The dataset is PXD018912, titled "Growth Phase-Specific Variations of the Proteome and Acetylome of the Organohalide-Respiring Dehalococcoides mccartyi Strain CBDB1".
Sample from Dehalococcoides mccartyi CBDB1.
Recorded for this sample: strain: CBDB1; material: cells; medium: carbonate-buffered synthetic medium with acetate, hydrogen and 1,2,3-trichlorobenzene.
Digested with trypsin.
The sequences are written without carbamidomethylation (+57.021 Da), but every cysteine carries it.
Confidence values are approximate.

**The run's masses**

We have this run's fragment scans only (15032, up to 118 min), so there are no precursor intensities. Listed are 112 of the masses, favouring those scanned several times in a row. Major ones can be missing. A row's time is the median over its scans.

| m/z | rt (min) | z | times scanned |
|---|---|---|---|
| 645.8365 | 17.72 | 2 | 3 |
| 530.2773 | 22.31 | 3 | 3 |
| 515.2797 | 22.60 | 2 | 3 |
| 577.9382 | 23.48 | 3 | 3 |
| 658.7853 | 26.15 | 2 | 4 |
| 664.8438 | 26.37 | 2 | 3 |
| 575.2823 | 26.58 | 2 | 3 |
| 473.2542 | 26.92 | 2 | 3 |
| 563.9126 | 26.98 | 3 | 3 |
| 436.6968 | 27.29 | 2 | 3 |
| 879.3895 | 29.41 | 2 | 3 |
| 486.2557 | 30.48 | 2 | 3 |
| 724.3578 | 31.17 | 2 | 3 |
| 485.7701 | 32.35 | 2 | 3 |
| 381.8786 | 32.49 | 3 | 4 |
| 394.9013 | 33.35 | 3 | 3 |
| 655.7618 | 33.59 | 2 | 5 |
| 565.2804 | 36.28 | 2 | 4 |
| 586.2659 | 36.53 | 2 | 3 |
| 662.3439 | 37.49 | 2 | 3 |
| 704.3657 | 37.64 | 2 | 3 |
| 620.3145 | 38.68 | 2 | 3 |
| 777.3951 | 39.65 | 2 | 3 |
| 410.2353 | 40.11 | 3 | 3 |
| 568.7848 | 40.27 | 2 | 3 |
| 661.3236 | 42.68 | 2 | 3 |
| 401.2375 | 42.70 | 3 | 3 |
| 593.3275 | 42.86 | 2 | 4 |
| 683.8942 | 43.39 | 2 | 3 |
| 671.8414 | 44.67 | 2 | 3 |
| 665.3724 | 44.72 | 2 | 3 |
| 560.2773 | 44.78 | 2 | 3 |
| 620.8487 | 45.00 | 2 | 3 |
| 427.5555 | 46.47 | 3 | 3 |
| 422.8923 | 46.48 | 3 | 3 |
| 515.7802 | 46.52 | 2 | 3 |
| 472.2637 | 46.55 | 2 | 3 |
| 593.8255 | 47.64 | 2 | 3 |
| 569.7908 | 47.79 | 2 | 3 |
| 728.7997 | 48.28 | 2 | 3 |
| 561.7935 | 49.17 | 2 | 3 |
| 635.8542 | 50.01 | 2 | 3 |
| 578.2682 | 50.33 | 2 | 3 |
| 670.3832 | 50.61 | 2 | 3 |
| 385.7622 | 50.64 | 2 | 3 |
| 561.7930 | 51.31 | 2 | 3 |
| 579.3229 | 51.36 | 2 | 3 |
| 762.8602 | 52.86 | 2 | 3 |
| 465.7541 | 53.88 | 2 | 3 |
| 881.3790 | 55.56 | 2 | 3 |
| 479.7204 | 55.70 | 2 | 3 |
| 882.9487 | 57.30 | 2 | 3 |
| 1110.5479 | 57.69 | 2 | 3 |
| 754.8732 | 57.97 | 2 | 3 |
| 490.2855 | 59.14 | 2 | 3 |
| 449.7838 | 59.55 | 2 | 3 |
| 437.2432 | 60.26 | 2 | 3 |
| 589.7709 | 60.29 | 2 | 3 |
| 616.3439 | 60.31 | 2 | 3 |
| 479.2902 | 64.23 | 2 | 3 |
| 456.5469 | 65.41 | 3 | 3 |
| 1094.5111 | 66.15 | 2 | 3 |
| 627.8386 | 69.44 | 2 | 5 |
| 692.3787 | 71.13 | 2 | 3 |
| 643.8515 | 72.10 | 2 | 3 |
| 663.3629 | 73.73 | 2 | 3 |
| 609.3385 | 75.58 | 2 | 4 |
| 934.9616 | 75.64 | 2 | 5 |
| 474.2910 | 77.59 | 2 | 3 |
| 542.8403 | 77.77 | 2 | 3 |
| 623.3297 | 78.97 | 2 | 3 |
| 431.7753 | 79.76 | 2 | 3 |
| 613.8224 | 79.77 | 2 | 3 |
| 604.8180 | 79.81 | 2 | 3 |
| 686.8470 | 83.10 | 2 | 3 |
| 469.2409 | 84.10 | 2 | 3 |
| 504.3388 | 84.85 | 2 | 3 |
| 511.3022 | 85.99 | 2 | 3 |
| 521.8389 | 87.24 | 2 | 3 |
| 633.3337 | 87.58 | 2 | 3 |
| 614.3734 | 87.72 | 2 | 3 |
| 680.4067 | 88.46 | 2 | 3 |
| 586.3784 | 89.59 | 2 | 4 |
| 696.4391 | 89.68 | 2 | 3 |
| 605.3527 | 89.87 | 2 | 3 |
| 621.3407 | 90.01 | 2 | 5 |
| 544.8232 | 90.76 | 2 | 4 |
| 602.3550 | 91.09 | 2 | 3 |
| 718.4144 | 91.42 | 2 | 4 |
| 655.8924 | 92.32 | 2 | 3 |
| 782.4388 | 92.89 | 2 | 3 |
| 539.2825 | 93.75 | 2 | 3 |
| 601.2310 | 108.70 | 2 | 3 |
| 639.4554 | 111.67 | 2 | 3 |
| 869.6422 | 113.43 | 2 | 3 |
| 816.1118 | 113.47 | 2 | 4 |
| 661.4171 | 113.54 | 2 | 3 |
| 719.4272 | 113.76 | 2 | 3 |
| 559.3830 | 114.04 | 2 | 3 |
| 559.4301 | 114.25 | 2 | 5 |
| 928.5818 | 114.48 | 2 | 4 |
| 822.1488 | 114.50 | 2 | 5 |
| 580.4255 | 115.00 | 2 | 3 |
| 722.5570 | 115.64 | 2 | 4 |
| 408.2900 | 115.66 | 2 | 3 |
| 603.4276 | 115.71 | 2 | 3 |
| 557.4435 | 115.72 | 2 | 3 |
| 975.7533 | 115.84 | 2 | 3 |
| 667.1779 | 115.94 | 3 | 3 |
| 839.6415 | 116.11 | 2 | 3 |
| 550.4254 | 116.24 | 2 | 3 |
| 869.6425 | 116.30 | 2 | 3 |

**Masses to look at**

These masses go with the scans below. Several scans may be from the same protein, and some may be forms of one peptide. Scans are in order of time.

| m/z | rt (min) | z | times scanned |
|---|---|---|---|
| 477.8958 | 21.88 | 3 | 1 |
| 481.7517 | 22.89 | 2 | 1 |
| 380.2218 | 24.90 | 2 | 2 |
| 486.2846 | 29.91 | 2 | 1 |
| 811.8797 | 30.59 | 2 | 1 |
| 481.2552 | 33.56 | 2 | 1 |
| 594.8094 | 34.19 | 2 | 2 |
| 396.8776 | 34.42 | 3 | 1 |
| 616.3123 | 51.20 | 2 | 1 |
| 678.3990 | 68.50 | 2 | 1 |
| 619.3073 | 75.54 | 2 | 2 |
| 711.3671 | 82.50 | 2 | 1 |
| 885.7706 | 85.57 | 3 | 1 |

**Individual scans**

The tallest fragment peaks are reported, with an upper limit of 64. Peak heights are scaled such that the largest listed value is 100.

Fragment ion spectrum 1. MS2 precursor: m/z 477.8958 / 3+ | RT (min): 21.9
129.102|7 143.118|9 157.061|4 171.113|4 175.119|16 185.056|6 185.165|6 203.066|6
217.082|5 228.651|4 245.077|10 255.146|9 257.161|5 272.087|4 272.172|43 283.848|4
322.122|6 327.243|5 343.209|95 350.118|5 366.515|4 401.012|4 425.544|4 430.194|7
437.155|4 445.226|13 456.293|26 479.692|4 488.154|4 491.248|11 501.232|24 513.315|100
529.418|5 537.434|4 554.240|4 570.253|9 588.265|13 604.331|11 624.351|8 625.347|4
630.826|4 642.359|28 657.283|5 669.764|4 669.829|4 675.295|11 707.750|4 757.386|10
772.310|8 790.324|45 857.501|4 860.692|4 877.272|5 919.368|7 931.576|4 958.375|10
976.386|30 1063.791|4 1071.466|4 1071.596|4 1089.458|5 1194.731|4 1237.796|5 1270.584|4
Ion assignments: 175.119 [y1 +R]; 272.172 [y2 +P]; 343.209 [y3 +A]; 456.293 [y4 +L]; 228.651 [y4^2]; 513.315 [y5 +G]; 257.161 [y5^2]; 642.359 [y6 +E]; 757.386 [y7 +D]; 430.194 [b4]; 501.232 [b5 +A]; 588.265 [b6 +S]; 675.295 [b7 +S]; 790.324 [b8 +D]; 919.368 [b9 +E]; 976.386 [b10 +G]; 255.146 [y2-17]; 624.351 [y6-18]; 570.253 [b6-18]; 657.283 [b7-18]; 772.310 [b8-18]; 958.375 [b10-18]; 479.692 [b10-18^2]; 1071.466 [b11-18]; 143.118 [GL-28 internal]; 171.113 [GL internal]; 185.056 [SD-18 internal]; 203.066 [SD internal]; 217.082 [DE-28 internal]; 245.077 [DE internal]
Putative peptide: KDGEASSDEGLAPR - high, 99%
Source protein: Adenylosuccinate lyase (purB, A0A916KMD7)

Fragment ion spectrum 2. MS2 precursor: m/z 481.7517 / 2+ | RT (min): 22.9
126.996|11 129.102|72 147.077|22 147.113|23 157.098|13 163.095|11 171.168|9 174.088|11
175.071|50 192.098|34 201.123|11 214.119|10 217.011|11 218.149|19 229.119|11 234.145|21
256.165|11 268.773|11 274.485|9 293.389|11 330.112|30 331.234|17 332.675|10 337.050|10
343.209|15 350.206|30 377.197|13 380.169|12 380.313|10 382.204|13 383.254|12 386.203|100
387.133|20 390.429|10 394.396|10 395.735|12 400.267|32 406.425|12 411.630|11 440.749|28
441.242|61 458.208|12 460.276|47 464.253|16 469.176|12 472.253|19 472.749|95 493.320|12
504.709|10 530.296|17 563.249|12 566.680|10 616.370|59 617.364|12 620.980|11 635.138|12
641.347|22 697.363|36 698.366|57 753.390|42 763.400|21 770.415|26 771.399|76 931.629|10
Ion assignments: 147.113 [y1 +K]; 218.149 [y2 +A]; 331.234 [y3 +L]; 460.276 [y4 +E]; 616.370 [y6 +GV]; 763.400 [y7 +M(ox)]; 382.204 [y7^2]; 129.102 [y1-18]; 201.123 [y2-17]; 350.206 [y7-64^2]; 330.112 [b3-17]; 387.133 [b4-17]; 472.749 [parent-18^2]
Putative peptide: QAM(ox)GVELAK - fairly high, 90%
Source protein: Amidophosphoribosyltransferase (purF, A0A916KNA4)

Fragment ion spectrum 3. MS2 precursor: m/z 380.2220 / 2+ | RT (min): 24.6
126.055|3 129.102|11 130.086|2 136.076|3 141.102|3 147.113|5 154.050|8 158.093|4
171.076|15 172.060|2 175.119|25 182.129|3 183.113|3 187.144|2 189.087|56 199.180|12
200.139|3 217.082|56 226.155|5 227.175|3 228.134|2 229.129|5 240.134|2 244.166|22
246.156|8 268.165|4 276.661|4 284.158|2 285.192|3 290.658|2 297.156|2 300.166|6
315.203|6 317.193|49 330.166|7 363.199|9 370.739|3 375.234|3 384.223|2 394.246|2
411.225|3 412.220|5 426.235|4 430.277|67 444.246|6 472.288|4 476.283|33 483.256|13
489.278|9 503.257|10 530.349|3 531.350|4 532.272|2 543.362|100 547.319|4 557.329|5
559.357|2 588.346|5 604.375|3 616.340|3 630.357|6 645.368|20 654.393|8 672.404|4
Ion assignments: 175.119 [y1 +R]; 246.156 [y2 +A]; 317.193 [y3 +A]; 430.277 [y4 +I]; 543.362 [y5 +L]; 672.404 [y6 +E]; 217.082 [b2 +SE]; 330.166 [b3 +L]; 158.093 [y1-17]; 229.129 [y2-17]; 300.166 [y3-17]; 654.393 [y6-18]; 189.087 [a2]; 199.180 [LI-28 internal]; 227.175 [LI internal]
Putative peptide: SELIAAR - low, 50% / SELLAAR - low, 50%
Source protein: Amidophosphoribosyltransferase (purF, A0A916KNA4)

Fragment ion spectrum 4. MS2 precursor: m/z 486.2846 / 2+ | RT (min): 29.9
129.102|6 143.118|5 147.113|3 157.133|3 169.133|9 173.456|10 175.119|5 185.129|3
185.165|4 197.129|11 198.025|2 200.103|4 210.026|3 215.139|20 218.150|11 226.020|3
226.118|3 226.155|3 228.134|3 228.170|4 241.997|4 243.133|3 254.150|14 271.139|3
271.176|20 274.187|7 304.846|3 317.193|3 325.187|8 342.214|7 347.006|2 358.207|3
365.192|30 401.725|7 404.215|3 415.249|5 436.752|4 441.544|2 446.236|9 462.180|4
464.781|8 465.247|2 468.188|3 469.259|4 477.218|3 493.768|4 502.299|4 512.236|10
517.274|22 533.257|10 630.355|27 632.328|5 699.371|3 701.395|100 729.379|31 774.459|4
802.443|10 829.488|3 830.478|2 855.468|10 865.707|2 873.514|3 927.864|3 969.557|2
Ion assignments: 175.119 [y1 +R]; 317.193 [y3 +AA]; 446.236 [y4 +E]; 517.274 [y5 +A]; 630.355 [y6 +L]; 701.395 [y7 +A]; 829.488 [y8 +K]; 415.249 [y8^2]; 271.176 [b2 +(carb)-VK]; 342.214 [b3 +A]; 254.150 [b2-17]; 325.187 [b3-17]; 157.133 [AL-28 internal]; 185.129 [AL internal]
Putative peptide: (carb)-VKALAEAAR - medium, 70% / VK(carb)ALAEAAR - very low, 20%
Source protein: Large ribosomal subunit protein uL18 (rplR, Q3ZZQ8)

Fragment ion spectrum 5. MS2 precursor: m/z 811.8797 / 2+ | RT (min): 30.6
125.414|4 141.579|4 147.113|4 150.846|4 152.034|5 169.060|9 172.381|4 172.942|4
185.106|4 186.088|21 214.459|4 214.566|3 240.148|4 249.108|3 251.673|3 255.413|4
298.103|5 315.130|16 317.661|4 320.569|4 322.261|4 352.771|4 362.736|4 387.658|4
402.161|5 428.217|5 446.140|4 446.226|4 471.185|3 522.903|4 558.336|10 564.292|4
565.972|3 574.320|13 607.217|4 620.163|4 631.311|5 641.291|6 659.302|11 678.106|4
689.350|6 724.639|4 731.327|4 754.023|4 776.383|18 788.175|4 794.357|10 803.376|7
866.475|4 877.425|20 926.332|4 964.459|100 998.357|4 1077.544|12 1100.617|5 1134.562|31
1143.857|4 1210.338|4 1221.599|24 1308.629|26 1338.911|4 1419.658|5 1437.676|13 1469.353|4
Ion assignments: 147.113 [y1 +K]; 574.320 [y5]; 689.350 [y6 +D]; 776.383 [y7 +S]; 877.425 [y8 +T]; 964.459 [y9 +S]; 1077.544 [y10 +I]; 1134.562 [y11 +G]; 1221.599 [y12 +S]; 1308.629 [y13 +S]; 1437.676 [y14 +E]; 186.088 [b2 +GQ]; 315.130 [b3 +E]; 402.161 [b4 +S]; 659.302 [b7 +SGI]; 1419.658 [y14-18]; 169.060 [b2-17]; 298.103 [b3-17]; 471.185 [b5-18]; 641.291 [b7-18]; 803.376 [parent-17^2]; 428.217 [GQEL internal]
Putative peptide: GQESSGISTSDGQELK - high, 99%
Source protein: Amidophosphoribosyltransferase (purF, A0A916KNA4)

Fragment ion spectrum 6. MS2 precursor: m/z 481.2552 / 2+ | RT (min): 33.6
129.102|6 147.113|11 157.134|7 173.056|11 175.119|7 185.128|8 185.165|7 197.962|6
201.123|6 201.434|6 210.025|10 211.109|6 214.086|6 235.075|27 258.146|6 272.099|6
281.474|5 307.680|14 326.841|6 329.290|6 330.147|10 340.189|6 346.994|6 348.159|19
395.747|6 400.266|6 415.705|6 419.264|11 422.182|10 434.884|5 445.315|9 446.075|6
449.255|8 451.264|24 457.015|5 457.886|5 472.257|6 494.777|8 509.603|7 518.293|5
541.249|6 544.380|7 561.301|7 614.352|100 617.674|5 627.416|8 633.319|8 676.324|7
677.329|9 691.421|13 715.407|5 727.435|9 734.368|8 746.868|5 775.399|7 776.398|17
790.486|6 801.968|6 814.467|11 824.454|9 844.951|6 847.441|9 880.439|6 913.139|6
Ion assignments: 147.113 [y1 +K]; 614.352 [y5]; 307.680 [y5^2]; 727.435 [y6 +I]; 814.467 [y7 +S]; 235.075 [b2 +M(ox)S]; 348.159 [b3 +I]; 129.102 [y1-18]; 258.146 [y2-17]; 330.147 [b3-18]; 449.255 [parent-64^2]; 340.189 [IPE internal]
Putative peptide: M(ox)SIPEIQK - low, 60%
Source protein: Amidophosphoribosyltransferase (purF, A0A916KNA4), if the peptide is right

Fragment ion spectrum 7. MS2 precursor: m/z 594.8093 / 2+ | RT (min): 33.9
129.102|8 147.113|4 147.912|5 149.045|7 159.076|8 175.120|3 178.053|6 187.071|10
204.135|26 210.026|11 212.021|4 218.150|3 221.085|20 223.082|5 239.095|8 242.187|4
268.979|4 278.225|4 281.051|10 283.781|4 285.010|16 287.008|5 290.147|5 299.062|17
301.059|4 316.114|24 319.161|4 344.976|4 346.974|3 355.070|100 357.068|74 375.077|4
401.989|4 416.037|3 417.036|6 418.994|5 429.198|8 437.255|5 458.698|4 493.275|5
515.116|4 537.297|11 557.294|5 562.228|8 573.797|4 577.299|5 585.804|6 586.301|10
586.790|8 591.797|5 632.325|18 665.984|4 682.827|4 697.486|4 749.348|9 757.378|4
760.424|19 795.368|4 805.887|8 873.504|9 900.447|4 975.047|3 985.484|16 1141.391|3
Ion assignments: 147.113 [y1 +K]; 204.135 [y2 +G]; 319.161 [y3 +D]; 632.325 [y6 +AEL]; 760.424 [y7 +K]; 873.504 [y8 +L]; 437.255 [y8^2]; 537.297 [y10^2 +AE]; 187.071 [b2 +DA]; 316.114 [b3 +E]; 429.198 [b4 +L]; 557.294 [b5 +K]; 757.378 [b7 +AE]; 985.484 [b9 +LD]; 129.102 [y1-18]; 159.076 [a2]; 585.804 [parent-18^2]; 586.301 [parent-17^2]
Putative peptide: DAELKAELDGK - high, 99%
Source protein: Large ribosomal subunit protein uL18 (rplR, Q3ZZQ8)

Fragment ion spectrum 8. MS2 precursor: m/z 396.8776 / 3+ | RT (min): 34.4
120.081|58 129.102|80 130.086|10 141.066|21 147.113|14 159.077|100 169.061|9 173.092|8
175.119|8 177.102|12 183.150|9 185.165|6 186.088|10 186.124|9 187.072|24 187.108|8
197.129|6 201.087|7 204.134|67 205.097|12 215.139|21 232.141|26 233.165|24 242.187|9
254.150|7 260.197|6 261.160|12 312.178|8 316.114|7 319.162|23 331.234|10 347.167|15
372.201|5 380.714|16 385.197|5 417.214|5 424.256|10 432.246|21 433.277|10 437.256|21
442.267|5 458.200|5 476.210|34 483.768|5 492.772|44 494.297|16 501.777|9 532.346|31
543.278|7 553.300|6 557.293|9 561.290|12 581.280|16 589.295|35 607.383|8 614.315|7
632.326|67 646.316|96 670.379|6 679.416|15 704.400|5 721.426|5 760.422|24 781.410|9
The same neutral mass as scan 7, at another charge and at about the same time. The peaks in common include scan 7's b3, b5, y1, y2, y3, y6, y7 and y8^2.
Ion assignments: 147.113 [y1 +K]; 204.134 [y2 +G]; 319.162 [y3 +D]; 432.246 [y4 +L]; 561.290 [y5 +E]; 632.326 [y6 +A]; 760.422 [y7 +K]; 380.714 [y7^2]; 437.256 [y8^2 +L]; 501.777 [y9^2 +E]; 187.072 [b2 +DA]; 316.114 [b3 +E]; 557.293 [b5 +LK]; 129.102 [y1-18]; 130.086 [y1-17]; 186.124 [y2-18]; 187.108 [y2-17]; 543.278 [y5-18]; 614.315 [y6-18]; 372.201 [y7-17^2]; 492.772 [y9-18^2]; 169.061 [b2-18]; 159.077 [a2]; 173.092 [AE-28 internal]; 201.087 [AE internal]; 242.187 [LK internal]; 442.267 [AELK internal]
Putative peptide: DAELKAELDGK - fairly high, 90%
Source protein: Large ribosomal subunit protein uL18 (rplR, Q3ZZQ8)
Likely also present: FGLEDGR (2+, m/z 397.20): 175.119 [y1]; 205.097 [b2]; 232.141 [y2]; 347.167 [y3]; 476.210 [y4]; 589.295 [y5]; 646.316 [y6]

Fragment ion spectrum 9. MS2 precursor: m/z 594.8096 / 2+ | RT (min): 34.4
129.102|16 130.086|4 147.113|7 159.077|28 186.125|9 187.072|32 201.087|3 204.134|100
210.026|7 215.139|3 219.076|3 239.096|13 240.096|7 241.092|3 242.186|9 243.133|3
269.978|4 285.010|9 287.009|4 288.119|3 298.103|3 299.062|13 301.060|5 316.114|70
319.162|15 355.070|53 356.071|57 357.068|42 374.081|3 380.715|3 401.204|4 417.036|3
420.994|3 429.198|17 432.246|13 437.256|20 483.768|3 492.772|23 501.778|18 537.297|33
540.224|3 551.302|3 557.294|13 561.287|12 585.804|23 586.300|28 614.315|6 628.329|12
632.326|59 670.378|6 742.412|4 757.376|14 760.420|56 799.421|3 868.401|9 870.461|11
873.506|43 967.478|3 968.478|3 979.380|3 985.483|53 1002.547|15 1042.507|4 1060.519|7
The same precursor as scan 7. Shared peaks include that scan's y1, y2, y3, y6, y7, y8, y8^2 and y10^2.
Ion assignments: 147.113 [y1 +K]; 204.134 [y2 +G]; 319.162 [y3 +D]; 432.246 [y4 +L]; 561.287 [y5 +E]; 632.326 [y6 +A]; 760.420 [y7 +K]; 380.715 [y7^2]; 873.506 [y8 +L]; 437.256 [y8^2]; 1002.547 [y9 +E]; 501.778 [y9^2]; 537.297 [y10^2 +A]; 187.072 [b2 +DA]; 316.114 [b3 +E]; 429.198 [b4 +L]; 557.294 [b5 +K]; 628.329 [b6 +A]; 757.376 [b7 +E]; 870.461 [b8 +L]; 985.483 [b9 +D]; 1042.507 [b10 +G]; 129.102 [y1-18]; 130.086 [y1-17]; 186.125 [y2-18]; 614.315 [y6-18]; 742.412 [y7-18]; 492.772 [y9-18^2]; 298.103 [b3-18]; 967.478 [b9-18]; 159.077 [a2]; 288.119 [a3]; 401.204 [a4]; 585.804 [parent-18^2]; 586.300 [parent-17^2]; 201.087 [AE internal]; 215.139 [EL-28 internal]; 242.186 [LK internal]; 243.133 [EL internal]; 968.478 [b9-18 iso1]
Putative peptide: DAELKAELDGK - high, 99%
Source protein: Large ribosomal subunit protein uL18 (rplR, Q3ZZQ8)

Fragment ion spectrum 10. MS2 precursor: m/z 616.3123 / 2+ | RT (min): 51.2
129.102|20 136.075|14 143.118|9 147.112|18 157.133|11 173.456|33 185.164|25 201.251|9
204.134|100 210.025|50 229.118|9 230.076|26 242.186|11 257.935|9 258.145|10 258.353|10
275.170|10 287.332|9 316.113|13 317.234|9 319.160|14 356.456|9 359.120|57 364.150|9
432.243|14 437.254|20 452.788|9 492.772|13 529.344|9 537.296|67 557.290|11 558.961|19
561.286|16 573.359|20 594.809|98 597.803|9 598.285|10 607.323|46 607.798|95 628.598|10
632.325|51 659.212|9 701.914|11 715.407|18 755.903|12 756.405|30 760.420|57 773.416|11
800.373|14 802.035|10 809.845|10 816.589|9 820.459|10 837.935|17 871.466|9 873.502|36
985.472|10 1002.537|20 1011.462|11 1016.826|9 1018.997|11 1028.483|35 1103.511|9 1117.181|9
Against scan 8, the neutral mass is about 43.00 Da heavier. The peaks in common include scan 8's y1, y2, y3, y4, y5, y6, y7 and y8^2. Moved by the same mass: that scan's b2 to 230.076, b3 to 359.120.
Ion assignments: 147.112 [y1 +K]; 204.134 [y2 +G]; 319.160 [y3 +D]; 432.243 [y4 +L]; 561.286 [y5 +E]; 632.325 [y6 +A]; 760.420 [y7 +K]; 873.502 [y8 +L]; 437.254 [y8^2]; 1002.537 [y9 +E]; 537.296 [y10^2 +A]; 230.076 [b2 +(carb)-DA]; 359.120 [b3 +E]; 800.373 [b7]; 1028.483 [b9 +LD]; 129.102 [y1-18]; 492.772 [y9-18^2]; 1011.462 [b9-17]; 607.798 [parent-17^2]; 229.118 [LD internal]; 242.186 [LK internal]
Putative peptide: (carb)-DAELKAELDGK - fairly high, 85%
Source protein: Large ribosomal subunit protein uL18 (rplR, Q3ZZQ8)

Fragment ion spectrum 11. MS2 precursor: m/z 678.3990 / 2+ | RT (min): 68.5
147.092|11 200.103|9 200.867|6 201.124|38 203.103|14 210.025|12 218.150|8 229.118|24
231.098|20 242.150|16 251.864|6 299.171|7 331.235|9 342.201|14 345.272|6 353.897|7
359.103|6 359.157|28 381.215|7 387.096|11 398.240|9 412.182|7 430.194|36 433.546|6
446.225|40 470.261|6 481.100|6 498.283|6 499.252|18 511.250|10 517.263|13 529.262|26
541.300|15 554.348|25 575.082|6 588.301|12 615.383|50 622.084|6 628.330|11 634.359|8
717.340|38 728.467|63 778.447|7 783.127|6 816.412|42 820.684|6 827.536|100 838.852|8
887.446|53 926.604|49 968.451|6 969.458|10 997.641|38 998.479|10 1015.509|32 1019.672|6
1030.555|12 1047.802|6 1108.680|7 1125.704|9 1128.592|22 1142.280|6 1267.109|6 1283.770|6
Ion assignments: 218.150 [y2 +AK]; 331.235 [y3 +I]; 615.383 [y6 +GNL]; 728.467 [y7 +I]; 827.536 [y8 +V]; 926.604 [y9 +V]; 997.641 [y10 +A]; 1125.704 [y11 +Q]; 231.098 [b2 +TE]; 359.157 [b3 +Q]; 430.194 [b4 +A]; 529.262 [b5 +V]; 628.330 [b6 +V]; 201.124 [y2-17]; 1108.680 [y11-17]; 412.182 [b4-18]; 511.250 [b5-18]; 203.103 [a2]; 200.103 [QA internal]; 299.171 [QAV internal]; 398.240 [QAVV internal]
Putative peptide: TEQAVVIGNLIAK - high, 99%
Source protein: Large ribosomal subunit protein uL18 (rplR, Q3ZZQ8)
Likely also present: DILQAVEAAPSDK (2+, m/z 678.85): 229.118 [b2]; 342.201 [b3]; 446.225 [y4]; 470.261 [b4]; 517.263 [y5]; 541.300 [b5]; 588.301 [y6]; 717.340 [y7]; 816.412 [y8]; 887.446 [y9]; 1015.509 [y10]; 1128.592 [y11]

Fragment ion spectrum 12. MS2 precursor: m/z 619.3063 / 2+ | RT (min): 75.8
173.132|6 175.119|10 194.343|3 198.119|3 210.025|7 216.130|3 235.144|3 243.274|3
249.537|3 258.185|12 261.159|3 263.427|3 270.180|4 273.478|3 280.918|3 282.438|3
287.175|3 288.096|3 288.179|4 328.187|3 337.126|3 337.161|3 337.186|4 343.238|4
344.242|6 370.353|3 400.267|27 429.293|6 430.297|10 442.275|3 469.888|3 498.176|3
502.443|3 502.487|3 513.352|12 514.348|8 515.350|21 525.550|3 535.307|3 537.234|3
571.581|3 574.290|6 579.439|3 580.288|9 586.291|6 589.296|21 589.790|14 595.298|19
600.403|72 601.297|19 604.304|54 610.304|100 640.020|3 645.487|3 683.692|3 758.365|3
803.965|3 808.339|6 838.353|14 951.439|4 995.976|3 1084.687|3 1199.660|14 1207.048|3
Ion assignments: no assignments
Putative peptide: no peptide assigned

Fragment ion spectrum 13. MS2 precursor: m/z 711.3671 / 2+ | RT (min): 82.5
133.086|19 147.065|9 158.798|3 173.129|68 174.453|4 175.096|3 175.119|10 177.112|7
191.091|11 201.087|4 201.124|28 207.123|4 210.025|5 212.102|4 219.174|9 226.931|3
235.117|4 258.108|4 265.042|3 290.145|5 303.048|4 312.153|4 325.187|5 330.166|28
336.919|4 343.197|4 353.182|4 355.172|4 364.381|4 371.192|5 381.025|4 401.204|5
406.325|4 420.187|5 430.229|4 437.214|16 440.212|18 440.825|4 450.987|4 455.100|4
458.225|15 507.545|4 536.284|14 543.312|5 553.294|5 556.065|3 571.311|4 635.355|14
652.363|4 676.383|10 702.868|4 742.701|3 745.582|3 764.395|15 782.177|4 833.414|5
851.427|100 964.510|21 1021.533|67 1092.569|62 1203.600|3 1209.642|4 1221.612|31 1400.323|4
Ion assignments: 175.119 [y1 +R]; 290.145 [y2 +D]; 437.214 [y3 +F]; 536.284 [y4 +V]; 635.355 [y5 +V]; 764.395 [y6 +E]; 851.427 [y7 +S]; 964.510 [y8 +I]; 1021.533 [y9 +G]; 1092.569 [y10 +A]; 1221.612 [y11 +E]; 201.124 [b2 +SL]; 330.166 [b3 +E]; 401.204 [b4 +A]; 458.225 [b5 +G]; 571.311 [b6 +I]; 420.187 [y3-17]; 833.414 [y7-18]; 1203.600 [y11-18]; 312.153 [b3-18]; 440.212 [b5-18]; 553.294 [b6-18]; 173.129 [a2]; 430.229 [a5]; 543.312 [a6]; 201.087 [EA internal]; 258.108 [EAG internal]; 371.192 [LEAG internal]
Putative peptide: SLEAGISEVVFDR - high, 99%
Source protein: Large ribosomal subunit protein uL18 (rplR, Q3ZZQ8)

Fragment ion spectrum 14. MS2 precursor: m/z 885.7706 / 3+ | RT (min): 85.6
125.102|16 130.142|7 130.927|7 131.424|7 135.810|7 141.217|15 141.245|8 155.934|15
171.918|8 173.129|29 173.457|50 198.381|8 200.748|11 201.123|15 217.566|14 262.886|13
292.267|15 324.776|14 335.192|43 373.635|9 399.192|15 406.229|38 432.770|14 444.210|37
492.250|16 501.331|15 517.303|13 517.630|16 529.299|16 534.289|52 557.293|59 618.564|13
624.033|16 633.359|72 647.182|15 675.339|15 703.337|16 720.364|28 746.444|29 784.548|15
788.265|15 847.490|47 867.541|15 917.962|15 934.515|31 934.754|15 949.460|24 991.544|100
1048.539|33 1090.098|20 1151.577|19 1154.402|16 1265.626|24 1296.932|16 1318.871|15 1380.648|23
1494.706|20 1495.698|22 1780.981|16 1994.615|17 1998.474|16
Ion assignments: 335.192 [y3 +STK]; 406.229 [y4 +A]; 534.289 [y5 +Q]; 633.359 [y6 +V]; 746.444 [y7 +L]; 847.490 [y8 +T]; 934.515 [y9 +S]; 991.544 [y10 +G]; 1151.577 [y11 +C]; 1265.626 [y12 +N]; 1380.648 [y13 +D]; 1494.706 [y14 +N]; 917.962 [y17^2 +QVI]; 201.123 [b2 +SI]; 444.210 [b4 +EN]; 557.293 [b5 +I]; 720.364 [b6 +Y]; 949.460 [b8 +TQ]; 1048.539 [b9 +V]; 703.337 [b6-17]; 173.129 [a2]; 529.299 [a5]; 492.250 [NIYT internal]; 1495.698 [y14 iso1]
Putative peptide: SIENIYTQVINDNCGSTLVQASTK - high, 99%
Source protein: Large ribosomal subunit protein uL18 (rplR, Q3ZZQ8)

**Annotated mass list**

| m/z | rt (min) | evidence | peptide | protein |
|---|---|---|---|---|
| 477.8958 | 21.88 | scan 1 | KDGEASSDEGLAPR | purB |
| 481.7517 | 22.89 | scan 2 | QAM(ox)GVELAK | purF |
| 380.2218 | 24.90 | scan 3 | SELIAAR (I or L uncertain) | purF |
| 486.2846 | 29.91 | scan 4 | (carb)-VKALAEAAR (site uncertain) | rplR |
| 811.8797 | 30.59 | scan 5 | GQESSGISTSDGQELK | purF |
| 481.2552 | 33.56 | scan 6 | M(ox)SIPEIQK (uncertain) | purF, if the peptide is right |
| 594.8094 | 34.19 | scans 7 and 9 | DAELKAELDGK | rplR |
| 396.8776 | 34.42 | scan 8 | DAELKAELDGK | rplR |
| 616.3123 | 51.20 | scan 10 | (carb)-DAELKAELDGK | rplR |
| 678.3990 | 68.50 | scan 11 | TEQAVVIGNLIAK | rplR |
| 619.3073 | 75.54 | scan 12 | no label | - |
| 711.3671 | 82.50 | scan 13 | SLEAGISEVVFDR | rplR |
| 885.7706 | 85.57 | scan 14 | SIENIYTQVINDNCGSTLVQASTK | rplR |

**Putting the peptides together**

- Scans 2, 3 and 5: 3 peptides of Amidophosphoribosyltransferase (purF, A0A916KNA4). These scans cover residues 32-47, 263-271 and 395-401 of its 472 residues. Scan 6 may belong here too.
- Scans 4, 7, 8, 9, 10, 11, 13 and 14: 5 peptides of Large ribosomal subunit protein uL18 (rplR, Q3ZZQ8). These scans cover residues 35-69, 72-84, 86-98 and 107-115 of its 121 residues.